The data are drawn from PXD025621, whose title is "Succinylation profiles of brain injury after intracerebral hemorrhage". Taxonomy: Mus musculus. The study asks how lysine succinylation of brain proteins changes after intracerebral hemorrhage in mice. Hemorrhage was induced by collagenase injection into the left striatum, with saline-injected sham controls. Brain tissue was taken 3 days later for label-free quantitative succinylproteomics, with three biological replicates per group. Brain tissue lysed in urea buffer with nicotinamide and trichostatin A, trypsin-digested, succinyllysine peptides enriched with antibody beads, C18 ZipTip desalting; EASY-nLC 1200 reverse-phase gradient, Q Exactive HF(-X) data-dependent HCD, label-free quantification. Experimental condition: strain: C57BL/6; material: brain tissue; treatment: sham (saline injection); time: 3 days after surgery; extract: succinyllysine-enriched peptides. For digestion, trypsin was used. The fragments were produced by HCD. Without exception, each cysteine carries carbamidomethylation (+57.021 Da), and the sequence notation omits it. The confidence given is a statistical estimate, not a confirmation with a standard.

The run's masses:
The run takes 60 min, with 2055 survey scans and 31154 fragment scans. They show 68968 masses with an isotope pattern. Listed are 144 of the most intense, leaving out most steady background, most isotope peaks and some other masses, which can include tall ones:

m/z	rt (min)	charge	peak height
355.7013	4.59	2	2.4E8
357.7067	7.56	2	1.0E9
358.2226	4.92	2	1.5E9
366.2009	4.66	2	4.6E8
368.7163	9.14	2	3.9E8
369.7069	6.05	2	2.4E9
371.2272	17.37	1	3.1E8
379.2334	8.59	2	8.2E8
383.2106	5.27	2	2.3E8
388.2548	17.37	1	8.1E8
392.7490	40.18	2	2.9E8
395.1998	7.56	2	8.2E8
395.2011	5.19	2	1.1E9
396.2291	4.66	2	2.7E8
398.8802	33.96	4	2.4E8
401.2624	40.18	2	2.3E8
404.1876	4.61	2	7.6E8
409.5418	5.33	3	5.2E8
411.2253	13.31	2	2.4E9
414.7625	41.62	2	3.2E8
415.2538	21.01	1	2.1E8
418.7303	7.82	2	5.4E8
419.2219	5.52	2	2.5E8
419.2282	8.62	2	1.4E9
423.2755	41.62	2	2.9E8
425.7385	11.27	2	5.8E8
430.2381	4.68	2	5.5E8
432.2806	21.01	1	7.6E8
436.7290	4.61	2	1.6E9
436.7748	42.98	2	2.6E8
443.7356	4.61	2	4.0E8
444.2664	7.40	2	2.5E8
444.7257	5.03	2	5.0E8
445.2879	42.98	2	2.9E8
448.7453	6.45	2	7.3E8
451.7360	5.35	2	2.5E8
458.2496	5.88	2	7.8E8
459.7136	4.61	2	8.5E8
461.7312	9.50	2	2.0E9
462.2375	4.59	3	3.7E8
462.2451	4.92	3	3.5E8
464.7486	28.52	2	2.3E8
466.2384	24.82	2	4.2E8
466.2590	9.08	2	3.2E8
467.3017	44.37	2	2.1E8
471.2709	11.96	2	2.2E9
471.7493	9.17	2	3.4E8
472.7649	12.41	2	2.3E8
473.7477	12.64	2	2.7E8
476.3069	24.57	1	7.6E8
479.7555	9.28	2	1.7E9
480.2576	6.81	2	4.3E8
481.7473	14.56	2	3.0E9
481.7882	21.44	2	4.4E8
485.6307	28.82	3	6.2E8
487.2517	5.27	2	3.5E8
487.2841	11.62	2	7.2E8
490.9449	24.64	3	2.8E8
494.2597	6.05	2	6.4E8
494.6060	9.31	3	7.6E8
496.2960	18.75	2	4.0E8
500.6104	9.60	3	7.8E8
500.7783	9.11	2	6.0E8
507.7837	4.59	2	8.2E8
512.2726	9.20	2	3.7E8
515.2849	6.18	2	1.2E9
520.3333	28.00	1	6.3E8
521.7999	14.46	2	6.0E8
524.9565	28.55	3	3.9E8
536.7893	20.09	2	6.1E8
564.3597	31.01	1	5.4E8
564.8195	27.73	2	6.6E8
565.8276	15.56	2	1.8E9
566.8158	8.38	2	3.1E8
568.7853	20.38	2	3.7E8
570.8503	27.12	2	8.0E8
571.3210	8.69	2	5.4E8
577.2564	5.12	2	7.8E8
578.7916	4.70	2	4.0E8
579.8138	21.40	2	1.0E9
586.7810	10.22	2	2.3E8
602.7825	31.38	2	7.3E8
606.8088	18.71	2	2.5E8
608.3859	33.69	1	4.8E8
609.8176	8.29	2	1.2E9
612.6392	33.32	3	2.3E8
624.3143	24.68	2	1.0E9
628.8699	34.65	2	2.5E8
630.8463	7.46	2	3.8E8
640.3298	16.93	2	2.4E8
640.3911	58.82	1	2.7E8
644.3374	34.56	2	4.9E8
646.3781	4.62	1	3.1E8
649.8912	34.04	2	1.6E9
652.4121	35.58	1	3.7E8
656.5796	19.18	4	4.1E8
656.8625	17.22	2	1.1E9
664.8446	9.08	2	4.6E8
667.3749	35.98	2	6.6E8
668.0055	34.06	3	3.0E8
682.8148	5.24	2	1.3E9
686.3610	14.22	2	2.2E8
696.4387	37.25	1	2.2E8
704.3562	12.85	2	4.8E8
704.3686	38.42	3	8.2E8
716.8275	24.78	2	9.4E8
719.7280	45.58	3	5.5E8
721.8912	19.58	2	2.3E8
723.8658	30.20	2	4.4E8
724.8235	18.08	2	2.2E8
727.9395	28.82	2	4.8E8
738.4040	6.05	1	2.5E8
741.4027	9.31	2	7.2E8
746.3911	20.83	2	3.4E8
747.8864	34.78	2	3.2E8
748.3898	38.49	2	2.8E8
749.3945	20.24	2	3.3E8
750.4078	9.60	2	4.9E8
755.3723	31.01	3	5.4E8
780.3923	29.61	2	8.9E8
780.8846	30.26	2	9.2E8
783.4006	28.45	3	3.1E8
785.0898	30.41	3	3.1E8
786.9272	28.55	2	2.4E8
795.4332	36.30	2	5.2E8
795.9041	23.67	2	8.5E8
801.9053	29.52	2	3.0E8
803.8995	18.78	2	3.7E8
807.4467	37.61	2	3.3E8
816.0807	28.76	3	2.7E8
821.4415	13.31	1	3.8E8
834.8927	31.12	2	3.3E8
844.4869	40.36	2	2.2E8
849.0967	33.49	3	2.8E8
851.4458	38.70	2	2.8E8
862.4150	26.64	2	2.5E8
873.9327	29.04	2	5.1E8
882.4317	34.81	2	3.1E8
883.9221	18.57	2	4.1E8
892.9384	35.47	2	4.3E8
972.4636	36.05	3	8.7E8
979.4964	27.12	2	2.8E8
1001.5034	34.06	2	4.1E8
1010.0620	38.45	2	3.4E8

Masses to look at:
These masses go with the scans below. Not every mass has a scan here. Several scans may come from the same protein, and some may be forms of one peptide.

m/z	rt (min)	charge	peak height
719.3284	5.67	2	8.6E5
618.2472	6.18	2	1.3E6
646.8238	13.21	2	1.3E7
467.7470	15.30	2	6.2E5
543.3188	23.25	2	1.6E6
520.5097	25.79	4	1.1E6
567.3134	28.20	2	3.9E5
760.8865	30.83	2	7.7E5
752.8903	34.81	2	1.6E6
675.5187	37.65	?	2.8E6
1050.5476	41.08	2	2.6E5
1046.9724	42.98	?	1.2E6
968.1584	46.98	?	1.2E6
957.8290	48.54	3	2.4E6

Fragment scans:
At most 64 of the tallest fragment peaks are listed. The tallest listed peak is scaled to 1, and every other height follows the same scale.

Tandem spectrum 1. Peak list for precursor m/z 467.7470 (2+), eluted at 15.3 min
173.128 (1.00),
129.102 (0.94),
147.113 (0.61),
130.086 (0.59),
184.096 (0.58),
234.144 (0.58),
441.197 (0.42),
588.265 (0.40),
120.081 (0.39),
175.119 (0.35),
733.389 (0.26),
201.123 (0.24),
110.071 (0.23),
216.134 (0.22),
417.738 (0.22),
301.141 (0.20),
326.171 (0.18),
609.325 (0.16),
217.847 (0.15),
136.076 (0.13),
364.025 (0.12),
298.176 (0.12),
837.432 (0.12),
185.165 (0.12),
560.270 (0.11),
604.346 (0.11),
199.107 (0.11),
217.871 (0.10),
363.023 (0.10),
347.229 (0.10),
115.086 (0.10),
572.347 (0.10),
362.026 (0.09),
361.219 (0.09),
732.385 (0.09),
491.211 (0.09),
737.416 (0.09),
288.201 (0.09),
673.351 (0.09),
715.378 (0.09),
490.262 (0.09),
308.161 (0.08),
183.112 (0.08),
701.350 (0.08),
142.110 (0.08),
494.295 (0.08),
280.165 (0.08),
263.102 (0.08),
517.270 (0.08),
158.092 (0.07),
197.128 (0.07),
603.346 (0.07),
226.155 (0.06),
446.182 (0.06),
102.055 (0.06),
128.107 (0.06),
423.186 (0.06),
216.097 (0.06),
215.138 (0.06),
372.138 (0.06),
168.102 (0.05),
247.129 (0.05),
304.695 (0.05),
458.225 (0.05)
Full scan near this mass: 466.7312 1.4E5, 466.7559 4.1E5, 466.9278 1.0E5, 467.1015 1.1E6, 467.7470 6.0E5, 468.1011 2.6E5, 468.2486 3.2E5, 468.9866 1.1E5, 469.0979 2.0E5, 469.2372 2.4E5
Peak annotations: 147.113 [y1 +K], 234.144 [y2 +S], 347.229 [y3 +L], 494.295 [y4 +F], 609.325 [y5 +D], 837.432 [y6 +K(+100.02)], 326.171 [b2 +PK(+100.02)], 441.197 [b3 +D], 588.265 [b4 +F], 701.350 [b5 +L], 129.102 [y1-18], 130.086 [y1-17], 216.134 [y2-18], 308.161 [b2-18], 423.186 [b3-18], 298.176 [a2], 560.270 [a4], 673.351 [a5], 491.211 [K(+100.02)DF internal], 120.081 [imm. F]
Interpretation: PK(+100.02)DFLSK
Certainty: 0.90
Alternatives: n/a

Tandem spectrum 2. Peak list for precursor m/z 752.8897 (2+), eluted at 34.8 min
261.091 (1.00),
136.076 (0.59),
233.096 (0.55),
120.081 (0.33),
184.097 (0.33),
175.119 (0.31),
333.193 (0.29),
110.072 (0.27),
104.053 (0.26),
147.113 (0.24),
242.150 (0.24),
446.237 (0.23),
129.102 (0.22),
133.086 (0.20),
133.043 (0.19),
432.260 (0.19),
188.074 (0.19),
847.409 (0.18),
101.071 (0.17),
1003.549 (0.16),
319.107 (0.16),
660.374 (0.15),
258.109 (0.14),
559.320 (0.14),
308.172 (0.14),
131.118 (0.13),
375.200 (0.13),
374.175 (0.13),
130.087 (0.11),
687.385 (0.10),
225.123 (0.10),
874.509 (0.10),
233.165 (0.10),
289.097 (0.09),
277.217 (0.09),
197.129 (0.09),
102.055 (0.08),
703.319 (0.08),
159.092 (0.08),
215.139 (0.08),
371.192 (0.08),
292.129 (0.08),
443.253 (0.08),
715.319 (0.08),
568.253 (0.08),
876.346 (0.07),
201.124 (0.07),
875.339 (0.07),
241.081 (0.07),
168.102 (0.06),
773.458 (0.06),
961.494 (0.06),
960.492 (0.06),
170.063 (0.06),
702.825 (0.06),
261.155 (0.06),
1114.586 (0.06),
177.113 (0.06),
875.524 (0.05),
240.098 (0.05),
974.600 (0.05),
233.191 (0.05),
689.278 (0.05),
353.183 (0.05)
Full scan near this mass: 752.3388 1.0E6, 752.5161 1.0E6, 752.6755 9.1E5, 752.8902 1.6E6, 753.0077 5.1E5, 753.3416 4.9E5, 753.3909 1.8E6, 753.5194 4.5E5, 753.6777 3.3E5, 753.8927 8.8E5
Peak annotations: 147.113 [y1 +K], 333.193 [y2 +W], 432.260 [y3 +V], 660.374 [y4 +K(+100.02)], 773.458 [y5 +I], 874.509 [y6 +T], 1003.549 [y7 +E], 261.091 [b2 +ME], 374.175 [b3 +L], 129.102 [y1-18], 130.087 [y1-17], 1114.586 [y8-17], 233.096 [a2], 353.183 [ELQ-18 internal], 371.192 [ELQ internal], 443.253 [TIK(+100.02) internal], 101.071 [imm. Q], 102.055 [imm. E], 104.053 [imm. M], 159.092 [imm. W]
Interpretation: MELQETIK(+100.02)VWK
Certainty: 0.99
Alternatives: n/a

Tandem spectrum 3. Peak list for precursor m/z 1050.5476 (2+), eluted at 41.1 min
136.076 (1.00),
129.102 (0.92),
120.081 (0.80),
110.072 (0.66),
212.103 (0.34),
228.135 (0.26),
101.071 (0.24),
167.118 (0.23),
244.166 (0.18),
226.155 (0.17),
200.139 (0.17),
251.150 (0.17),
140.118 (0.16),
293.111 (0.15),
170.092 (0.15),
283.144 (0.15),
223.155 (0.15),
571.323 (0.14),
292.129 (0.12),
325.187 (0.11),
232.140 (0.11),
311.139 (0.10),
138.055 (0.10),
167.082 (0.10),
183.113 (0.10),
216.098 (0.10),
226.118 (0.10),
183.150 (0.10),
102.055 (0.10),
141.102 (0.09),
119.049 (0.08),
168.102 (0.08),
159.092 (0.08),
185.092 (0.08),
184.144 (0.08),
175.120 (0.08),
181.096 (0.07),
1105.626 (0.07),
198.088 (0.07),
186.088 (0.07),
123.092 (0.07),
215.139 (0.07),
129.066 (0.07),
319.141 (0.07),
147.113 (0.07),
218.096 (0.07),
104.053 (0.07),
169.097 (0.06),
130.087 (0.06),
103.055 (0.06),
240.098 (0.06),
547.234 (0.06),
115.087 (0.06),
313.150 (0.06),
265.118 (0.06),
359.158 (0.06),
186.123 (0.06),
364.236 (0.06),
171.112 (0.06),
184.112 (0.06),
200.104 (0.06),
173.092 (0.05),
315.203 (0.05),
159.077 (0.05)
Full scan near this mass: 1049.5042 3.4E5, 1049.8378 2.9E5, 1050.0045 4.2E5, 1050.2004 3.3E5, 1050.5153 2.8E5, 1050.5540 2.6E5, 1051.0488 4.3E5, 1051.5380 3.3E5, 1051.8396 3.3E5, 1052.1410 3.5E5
Peak annotations: -
Interpretation: no peptide assigned

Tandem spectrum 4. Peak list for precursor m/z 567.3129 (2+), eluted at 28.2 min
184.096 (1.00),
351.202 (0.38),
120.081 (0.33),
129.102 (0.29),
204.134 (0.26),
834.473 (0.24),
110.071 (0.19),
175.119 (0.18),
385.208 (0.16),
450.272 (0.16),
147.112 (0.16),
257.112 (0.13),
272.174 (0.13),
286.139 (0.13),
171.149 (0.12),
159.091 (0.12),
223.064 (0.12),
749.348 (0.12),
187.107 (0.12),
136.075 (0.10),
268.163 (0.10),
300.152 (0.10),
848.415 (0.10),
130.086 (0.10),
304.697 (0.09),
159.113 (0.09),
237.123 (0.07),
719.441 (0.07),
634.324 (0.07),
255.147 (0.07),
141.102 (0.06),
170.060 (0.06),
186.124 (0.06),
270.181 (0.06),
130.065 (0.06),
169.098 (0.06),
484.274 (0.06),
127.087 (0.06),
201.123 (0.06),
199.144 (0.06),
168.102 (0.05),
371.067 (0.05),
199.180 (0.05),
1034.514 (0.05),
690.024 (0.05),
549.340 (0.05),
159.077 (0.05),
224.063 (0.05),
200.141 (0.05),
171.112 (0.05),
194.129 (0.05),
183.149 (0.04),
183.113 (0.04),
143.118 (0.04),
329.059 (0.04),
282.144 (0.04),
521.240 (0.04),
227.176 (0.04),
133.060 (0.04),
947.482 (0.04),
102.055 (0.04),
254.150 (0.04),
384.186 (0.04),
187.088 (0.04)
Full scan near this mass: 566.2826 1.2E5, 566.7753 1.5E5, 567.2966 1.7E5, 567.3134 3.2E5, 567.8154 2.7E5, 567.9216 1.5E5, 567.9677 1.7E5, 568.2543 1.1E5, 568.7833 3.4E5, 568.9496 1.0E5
Peak annotations: 147.112 [y1 +K], 204.134 [y2 +G], 351.202 [y3 +F], 450.272 [y4 +V], 549.340 [y5 +V], 719.441 [y7 +GL], 834.473 [y8 +D], 300.152 [b2 +AK(+100.02)], 129.102 [y1-18], 130.086 [y1-17], 186.124 [y2-18], 187.107 [y2-17], 282.144 [b2-18], 270.181 [GLV internal], 286.139 [DGL internal], 385.208 [DGLV internal], 120.081 [imm. F]
Interpretation: AK(+100.02)DGLVVFGK
Certainty: 0.99
Alternatives: n/a

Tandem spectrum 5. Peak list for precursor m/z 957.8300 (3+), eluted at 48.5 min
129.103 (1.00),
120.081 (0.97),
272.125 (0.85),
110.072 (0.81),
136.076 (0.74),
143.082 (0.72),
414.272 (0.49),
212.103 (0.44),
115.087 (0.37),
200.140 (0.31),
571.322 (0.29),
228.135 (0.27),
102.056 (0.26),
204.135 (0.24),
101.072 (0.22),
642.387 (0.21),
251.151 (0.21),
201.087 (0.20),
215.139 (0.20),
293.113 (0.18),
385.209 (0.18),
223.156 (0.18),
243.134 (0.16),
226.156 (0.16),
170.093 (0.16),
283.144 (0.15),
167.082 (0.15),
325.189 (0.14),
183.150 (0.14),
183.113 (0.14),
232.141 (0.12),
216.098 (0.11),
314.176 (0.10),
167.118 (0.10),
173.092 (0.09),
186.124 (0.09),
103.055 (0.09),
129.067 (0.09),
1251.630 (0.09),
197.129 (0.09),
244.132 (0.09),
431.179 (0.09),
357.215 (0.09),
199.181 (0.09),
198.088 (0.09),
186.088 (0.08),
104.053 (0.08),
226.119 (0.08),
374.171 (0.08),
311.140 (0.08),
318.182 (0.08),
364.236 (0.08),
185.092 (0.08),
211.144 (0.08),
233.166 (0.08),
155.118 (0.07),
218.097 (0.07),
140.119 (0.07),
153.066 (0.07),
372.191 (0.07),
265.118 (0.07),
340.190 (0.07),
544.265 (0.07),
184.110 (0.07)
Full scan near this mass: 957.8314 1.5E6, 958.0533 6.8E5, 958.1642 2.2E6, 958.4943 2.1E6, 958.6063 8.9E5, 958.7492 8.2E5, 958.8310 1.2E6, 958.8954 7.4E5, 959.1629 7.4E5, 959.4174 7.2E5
Peak annotations: 204.135 [y2 +GK], 414.272 [y4 +PL], 642.387 [y5 +K(+100.02)], 1251.630 [y10], 143.082 [b2 +AA], 272.125 [b3 +E], 385.209 [b4 +L], 129.103 [y1-18], 186.124 [y2-18], 115.087 [a2], 244.132 [a3], 357.215 [a4], 173.092 [TA internal], 183.150 [PL-28 internal], 197.129 [LT-18 internal], 201.087 [AE internal], 211.144 [PL internal], 215.139 [LT internal], 243.134 [EL internal], 318.182 [LFG internal], 431.179 [TAEE internal], 102.056 [imm. E], 110.072 [imm. H], 120.081 [imm. F], 136.076 [imm. Y]
Interpretation: AAELFGLTAEEIYLVHDELDK(+100.02)PLGK
Certainty: 0.90
Alternatives: n/a

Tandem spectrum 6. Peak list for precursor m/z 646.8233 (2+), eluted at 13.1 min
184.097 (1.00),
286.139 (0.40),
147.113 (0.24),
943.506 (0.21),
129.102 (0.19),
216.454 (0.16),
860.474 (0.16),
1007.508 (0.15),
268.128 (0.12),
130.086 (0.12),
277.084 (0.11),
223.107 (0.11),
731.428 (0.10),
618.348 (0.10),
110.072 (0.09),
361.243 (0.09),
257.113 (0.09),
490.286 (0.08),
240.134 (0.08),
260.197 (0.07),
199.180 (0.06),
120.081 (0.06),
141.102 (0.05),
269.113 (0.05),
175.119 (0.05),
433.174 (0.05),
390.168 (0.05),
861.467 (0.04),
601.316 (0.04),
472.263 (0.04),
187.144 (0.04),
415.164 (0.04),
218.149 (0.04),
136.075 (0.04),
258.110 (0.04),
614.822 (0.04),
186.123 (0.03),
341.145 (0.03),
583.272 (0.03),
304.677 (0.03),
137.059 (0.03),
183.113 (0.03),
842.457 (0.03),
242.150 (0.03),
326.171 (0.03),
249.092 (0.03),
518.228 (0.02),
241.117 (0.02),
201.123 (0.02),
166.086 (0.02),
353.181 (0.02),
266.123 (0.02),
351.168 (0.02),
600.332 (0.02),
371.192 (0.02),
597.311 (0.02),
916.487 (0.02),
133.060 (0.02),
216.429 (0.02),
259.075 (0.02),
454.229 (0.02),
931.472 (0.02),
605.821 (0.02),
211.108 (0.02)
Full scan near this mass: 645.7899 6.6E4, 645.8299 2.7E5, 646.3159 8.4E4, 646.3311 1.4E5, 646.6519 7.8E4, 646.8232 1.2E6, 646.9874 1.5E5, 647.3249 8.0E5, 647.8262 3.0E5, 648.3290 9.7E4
Peak annotations: 147.113 [y1 +K], 260.197 [y2 +I], 361.243 [y3 +T], 490.286 [y4 +E], 618.348 [y5 +Q], 731.428 [y6 +L], 860.474 [y7 +E], 1007.508 [y8 +M(+15.99)], 286.139 [b2 +GK(+100.02)], 433.174 [b3 +M(+15.99)], 129.102 [y1-18], 130.086 [y1-17], 600.332 [y5-18], 601.316 [y5-17], 842.457 [y7-18], 943.506 [y8-64], 268.128 [b2-18], 269.113 [b2-17], 415.164 [b3-18], 614.822 [prec-64^2], 353.181 [ELQ-18 internal], 371.192 [ELQ internal], 390.168 [M(+15.99)EL internal], 518.228 [M(+15.99)ELQ internal]
Interpretation: GK(+100.02)M(+15.99)ELQETIK
Certainty: 0.99
Alternatives: n/a

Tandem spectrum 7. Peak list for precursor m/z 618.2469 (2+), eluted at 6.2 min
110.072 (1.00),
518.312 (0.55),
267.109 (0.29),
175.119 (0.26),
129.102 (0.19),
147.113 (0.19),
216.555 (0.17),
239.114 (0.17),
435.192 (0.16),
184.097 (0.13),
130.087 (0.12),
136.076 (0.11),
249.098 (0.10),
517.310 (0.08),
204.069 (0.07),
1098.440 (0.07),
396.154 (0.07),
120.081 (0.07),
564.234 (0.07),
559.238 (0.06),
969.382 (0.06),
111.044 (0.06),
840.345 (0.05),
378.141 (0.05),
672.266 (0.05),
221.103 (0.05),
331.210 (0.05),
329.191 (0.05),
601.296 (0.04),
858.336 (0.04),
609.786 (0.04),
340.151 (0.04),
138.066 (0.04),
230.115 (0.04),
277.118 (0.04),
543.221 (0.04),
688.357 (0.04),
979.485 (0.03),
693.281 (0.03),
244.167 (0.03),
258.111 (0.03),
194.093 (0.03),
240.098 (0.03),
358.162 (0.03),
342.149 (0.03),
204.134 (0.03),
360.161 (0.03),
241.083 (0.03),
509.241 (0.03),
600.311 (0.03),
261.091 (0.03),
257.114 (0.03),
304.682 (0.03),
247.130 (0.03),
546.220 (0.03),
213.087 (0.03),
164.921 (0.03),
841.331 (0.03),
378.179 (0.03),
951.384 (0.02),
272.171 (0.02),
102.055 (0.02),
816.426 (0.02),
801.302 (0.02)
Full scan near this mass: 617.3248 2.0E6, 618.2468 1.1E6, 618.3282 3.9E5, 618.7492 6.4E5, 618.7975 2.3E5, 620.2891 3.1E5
Peak annotations: 378.179 [y3 +CKA], 564.234 [y5 +EG], 693.281 [y6 +E], 840.345 [y7 +F], 969.382 [y8 +E], 1098.440 [y9 +E], 267.109 [b2 +HE], 396.154 [b3 +E], 543.221 [b4 +F], 672.266 [b5 +E], 801.302 [b6 +E], 858.336 [b7 +G], 951.384 [y8-18], 249.098 [b2-18], 378.141 [b3-18], 239.114 [a2], 277.118 [EF internal], 102.055 [imm. E], 110.072 [imm. H], 120.081 [imm. F]
Interpretation: HEEFEEGCKA
Certainty: 0.90
Alternatives: n/a

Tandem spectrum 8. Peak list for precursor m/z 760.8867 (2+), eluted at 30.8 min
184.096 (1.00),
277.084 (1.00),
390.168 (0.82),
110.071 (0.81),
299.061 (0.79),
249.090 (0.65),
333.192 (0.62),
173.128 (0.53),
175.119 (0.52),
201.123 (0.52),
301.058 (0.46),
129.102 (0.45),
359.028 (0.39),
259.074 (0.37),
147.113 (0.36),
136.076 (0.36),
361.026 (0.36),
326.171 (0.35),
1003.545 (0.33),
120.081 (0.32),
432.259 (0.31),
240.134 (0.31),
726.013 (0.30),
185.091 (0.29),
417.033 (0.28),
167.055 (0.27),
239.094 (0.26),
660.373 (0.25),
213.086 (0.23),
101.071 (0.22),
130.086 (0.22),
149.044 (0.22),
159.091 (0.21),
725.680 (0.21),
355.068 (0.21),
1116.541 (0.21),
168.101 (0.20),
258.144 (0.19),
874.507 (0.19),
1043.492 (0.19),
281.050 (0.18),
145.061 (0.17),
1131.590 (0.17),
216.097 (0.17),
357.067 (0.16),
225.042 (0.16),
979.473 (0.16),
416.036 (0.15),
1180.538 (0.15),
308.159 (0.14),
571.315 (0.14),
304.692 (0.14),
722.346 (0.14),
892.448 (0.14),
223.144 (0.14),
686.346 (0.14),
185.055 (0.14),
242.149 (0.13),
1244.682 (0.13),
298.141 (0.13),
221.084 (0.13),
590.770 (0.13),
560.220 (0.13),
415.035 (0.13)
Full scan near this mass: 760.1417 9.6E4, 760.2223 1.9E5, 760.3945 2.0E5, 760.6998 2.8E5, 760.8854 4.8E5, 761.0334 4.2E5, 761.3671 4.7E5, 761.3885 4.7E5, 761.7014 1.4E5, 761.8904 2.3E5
Compared with scan 2, this peptide measures about 15.99 Da heavier. Recurring here: that scan's y1, y2, y3, y4, y6 and y7. Moved by the same mass: scan 2's b2 to 277.084, b3 to 390.168.
Peak annotations: 147.113 [y1 +K], 333.192 [y2 +W], 432.259 [y3 +V], 660.373 [y4 +K(+100.02)], 874.507 [y6 +TI], 1003.545 [y7 +E], 1131.590 [y8 +Q], 1244.682 [y9 +L], 277.084 [b2 +M(+15.99)E], 390.168 [b3 +L], 129.102 [y1-18], 130.086 [y1-17], 213.086 [b2-64], 259.074 [b2-18], 326.171 [b3-64], 249.090 [a2], 101.071 [imm. Q], 159.091 [imm. W]
Interpretation: M(+15.99)ELQETIK(+100.02)VWK
Certainty: 0.99
Alternatives: n/a

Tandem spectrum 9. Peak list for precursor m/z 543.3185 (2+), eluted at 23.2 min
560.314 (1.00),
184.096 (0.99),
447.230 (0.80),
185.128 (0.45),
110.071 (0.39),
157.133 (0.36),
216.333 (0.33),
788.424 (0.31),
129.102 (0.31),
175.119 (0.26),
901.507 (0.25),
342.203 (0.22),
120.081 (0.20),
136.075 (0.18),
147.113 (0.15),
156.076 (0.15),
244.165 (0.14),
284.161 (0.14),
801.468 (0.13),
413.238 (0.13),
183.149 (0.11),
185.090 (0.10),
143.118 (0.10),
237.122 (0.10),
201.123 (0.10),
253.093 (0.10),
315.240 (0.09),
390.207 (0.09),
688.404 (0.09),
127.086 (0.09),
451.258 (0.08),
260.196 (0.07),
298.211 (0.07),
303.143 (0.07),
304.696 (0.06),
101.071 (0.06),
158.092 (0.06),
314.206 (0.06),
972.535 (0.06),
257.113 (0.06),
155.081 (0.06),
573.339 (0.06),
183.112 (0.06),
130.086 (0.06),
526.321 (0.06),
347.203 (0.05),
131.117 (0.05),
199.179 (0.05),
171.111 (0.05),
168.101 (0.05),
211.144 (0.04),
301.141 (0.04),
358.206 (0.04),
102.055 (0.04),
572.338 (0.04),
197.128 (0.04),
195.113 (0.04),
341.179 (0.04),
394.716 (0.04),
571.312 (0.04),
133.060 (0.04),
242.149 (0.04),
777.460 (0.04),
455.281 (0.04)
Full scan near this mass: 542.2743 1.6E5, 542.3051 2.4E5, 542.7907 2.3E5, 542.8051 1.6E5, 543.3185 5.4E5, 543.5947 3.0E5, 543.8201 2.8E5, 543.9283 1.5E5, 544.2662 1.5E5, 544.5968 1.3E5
Peak annotations: 175.119 [y1 +R], 390.207 [y4 +GSA], 447.230 [y5 +G], 560.314 [y6 +L], 788.424 [y7 +K(+100.02)], 394.716 [y7^2], 901.507 [y8 +L], 451.258 [y8^2], 185.128 [b2 +LA], 298.211 [b3 +L], 526.321 [b4 +K(+100.02)], 158.092 [y1-17], 157.133 [a2], 143.118 [LG-28 internal], 171.111 [LG internal], 314.206 [LK(+100.02)-28 internal], 342.203 [LK(+100.02) internal], 413.238 [ALK(+100.02) internal]
Interpretation: LALK(+100.02)LGGSAR
Certainty: 0.99
Alternatives: n/a

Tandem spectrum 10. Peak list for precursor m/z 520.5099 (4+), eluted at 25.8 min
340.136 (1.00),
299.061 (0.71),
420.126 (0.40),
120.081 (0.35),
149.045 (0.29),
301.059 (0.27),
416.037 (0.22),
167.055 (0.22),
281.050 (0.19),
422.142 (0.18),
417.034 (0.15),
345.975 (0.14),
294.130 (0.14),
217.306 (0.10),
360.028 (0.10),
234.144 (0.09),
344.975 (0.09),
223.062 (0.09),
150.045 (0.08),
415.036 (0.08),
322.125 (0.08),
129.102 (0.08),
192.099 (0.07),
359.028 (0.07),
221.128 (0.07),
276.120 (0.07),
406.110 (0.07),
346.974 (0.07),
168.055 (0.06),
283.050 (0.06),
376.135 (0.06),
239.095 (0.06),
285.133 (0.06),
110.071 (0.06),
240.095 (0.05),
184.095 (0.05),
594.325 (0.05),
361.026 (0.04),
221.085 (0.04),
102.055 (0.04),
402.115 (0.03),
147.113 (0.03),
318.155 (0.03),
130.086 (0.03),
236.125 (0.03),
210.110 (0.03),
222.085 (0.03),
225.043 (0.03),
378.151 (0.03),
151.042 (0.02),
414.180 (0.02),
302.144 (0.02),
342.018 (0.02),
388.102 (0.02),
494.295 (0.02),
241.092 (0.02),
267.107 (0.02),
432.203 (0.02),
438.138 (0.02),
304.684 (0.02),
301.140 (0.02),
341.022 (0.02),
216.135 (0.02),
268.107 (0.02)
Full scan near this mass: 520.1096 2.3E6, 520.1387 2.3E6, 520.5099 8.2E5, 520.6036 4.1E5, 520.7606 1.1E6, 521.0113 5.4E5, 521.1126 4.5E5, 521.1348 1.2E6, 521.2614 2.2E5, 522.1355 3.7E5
Against scan 1, this peptide measures about 1144.53 Da heavier. Shared peaks include scan 1's y1, y2 and y4.
Peak annotations: 147.113 [y1 +K], 234.144 [y2 +S], 494.295 [y4 +FL], 594.325 [y9^2], 432.203 [b3 +FFH], 129.102 [y1-18], 130.086 [y1-17], 216.135 [y2-18], 102.055 [imm. E], 110.071 [imm. H], 120.081 [imm. F]
Interpretation: FFHETETPRPK(+100.02)DFLSK
Certainty: 0.75
Alternatives: anything else [0.25]

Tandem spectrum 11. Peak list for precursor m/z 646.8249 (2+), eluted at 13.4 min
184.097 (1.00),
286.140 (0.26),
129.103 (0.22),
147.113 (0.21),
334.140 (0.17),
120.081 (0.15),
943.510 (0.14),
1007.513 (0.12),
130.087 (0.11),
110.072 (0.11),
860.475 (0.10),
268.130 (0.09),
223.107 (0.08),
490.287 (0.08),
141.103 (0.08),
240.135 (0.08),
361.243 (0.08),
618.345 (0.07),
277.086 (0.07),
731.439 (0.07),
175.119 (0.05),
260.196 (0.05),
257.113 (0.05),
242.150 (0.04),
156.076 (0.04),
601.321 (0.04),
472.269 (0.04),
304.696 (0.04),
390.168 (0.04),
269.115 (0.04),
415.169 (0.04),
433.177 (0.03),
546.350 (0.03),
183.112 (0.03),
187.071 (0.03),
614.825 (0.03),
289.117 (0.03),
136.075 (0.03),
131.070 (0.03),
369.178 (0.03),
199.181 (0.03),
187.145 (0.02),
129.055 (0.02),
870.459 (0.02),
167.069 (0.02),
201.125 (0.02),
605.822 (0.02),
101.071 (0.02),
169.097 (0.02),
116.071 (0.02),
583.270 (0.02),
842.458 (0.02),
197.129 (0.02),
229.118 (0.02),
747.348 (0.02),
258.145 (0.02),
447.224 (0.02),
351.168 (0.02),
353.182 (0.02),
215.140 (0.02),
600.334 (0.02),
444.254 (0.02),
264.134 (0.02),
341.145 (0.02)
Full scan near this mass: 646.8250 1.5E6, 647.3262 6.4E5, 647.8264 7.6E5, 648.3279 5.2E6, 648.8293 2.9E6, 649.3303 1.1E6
The same precursor as scan 6 and at about the same time. Shared peaks include that scan's y1, y2, y3, y4, y5, y6, y7 and y8.
Peak annotations: 147.113 [y1 +K], 260.196 [y2 +I], 361.243 [y3 +T], 490.287 [y4 +E], 618.345 [y5 +Q], 731.439 [y6 +L], 860.475 [y7 +E], 1007.513 [y8 +M(+15.99)], 286.140 [b2 +GK(+100.02)], 433.177 [b3 +M(+15.99)], 129.103 [y1-18], 130.087 [y1-17], 600.334 [y5-18], 601.321 [y5-17], 842.458 [y7-18], 943.510 [y8-64], 268.130 [b2-18], 269.115 [b2-17], 369.178 [b3-64], 415.169 [b3-18], 258.145 [a2], 614.825 [prec-64^2], 390.168 [M(+15.99)EL internal], 101.071 [imm. Q]
Interpretation: GK(+100.02)M(+15.99)ELQETIK
Certainty: 0.99
Alternatives: n/a

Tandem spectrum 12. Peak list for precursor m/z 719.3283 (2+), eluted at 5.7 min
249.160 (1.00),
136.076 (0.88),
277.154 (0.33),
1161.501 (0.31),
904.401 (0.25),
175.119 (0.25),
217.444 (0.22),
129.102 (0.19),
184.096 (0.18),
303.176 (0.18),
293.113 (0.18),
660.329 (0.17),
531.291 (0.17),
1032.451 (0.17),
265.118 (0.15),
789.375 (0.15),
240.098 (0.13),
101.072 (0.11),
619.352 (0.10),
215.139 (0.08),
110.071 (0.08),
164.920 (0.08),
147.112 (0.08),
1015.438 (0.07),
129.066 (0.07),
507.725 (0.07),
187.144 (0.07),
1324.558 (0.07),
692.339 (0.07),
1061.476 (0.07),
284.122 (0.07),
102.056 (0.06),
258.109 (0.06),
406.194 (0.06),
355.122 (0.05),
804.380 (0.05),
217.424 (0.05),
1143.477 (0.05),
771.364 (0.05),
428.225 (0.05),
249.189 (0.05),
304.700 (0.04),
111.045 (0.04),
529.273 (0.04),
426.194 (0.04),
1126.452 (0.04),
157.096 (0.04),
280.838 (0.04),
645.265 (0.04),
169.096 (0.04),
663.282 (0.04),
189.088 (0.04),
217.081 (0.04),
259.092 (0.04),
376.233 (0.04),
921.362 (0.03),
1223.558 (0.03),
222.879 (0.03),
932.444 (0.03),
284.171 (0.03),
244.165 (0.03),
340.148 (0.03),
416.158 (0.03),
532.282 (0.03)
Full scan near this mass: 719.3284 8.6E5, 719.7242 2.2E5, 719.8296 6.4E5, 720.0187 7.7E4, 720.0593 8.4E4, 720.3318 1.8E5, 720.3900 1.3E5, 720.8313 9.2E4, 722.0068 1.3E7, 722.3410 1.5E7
Peak annotations: 175.119 [y1 +R], 303.176 [y2 +Q], 531.291 [y3 +K(+100.02)], 660.329 [y4 +E], 789.375 [y5 +E], 904.401 [y6 +D], 1032.451 [y7 +Q], 1161.501 [y8 +E], 1324.558 [y9 +Y], 277.154 [b2 +IY], 406.194 [b3 +E], 771.364 [y5-18], 1015.438 [y7-17], 507.725 [y7-18^2], 1143.477 [y8-18], 249.160 [a2], 240.098 [EQ-18 internal], 258.109 [EQ internal], 259.092 [EE internal], 265.118 [YE-28 internal], 293.113 [YE internal], 101.072 [imm. Q], 102.056 [imm. E], 136.076 [imm. Y]
Interpretation: IYEQDEEK(+100.02)QR
Certainty: 0.99
Alternatives: n/a

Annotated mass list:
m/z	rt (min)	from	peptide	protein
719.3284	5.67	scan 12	IYEQDEEK(+100.02)QR	Glod4
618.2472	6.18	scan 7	HEEFEEGCKA	Glod4
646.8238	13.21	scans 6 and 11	GK(+100.02)M(+15.99)ELQETIK	Ndufa6
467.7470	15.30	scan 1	PK(+100.02)DFLSK	Ndufa6
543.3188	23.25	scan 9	LALK(+100.02)LGGSAR	Ptrh1
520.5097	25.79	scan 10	FFHETETPRPK(+100.02)DFLSK (uncertain)	Ndufa6, if the peptide is right
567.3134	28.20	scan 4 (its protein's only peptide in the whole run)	AK(+100.02)DGLVVFGK	Scrn1 (rests on one peptide)
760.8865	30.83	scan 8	M(+15.99)ELQETIK(+100.02)VWK	Ndufa6
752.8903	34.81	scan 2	MELQETIK(+100.02)VWK	Ndufa6
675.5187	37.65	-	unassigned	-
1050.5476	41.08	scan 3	unassigned	-
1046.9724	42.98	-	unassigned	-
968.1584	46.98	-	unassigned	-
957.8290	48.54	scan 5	AAELFGLTAEEIYLVHDELDK(+100.02)PLGK	Ptrh1

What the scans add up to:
- Scans 1, 2, 6, 8 and 11: 3 peptides of NADH dehydrogenase [ubiquinone] 1 alpha subcomplex subunit 6 (Ndufa6, Q9CQZ5). These scans cover residues 89-101 and 118-124 of its 131 residues. Scan 10 may belong here too.
- Scans 5 and 9: 2 peptides of Probable peptidyl-tRNA hydrolase (Ptrh1, Q8BW00). These scans cover residues 95-129 of its 204 residues.
- Scans 7 and 12: 2 peptides of Glyoxalase domain-containing protein 4 (Glod4, Q9CPV4). These scans cover residues 34-43 and 163-172 of its 298 residues.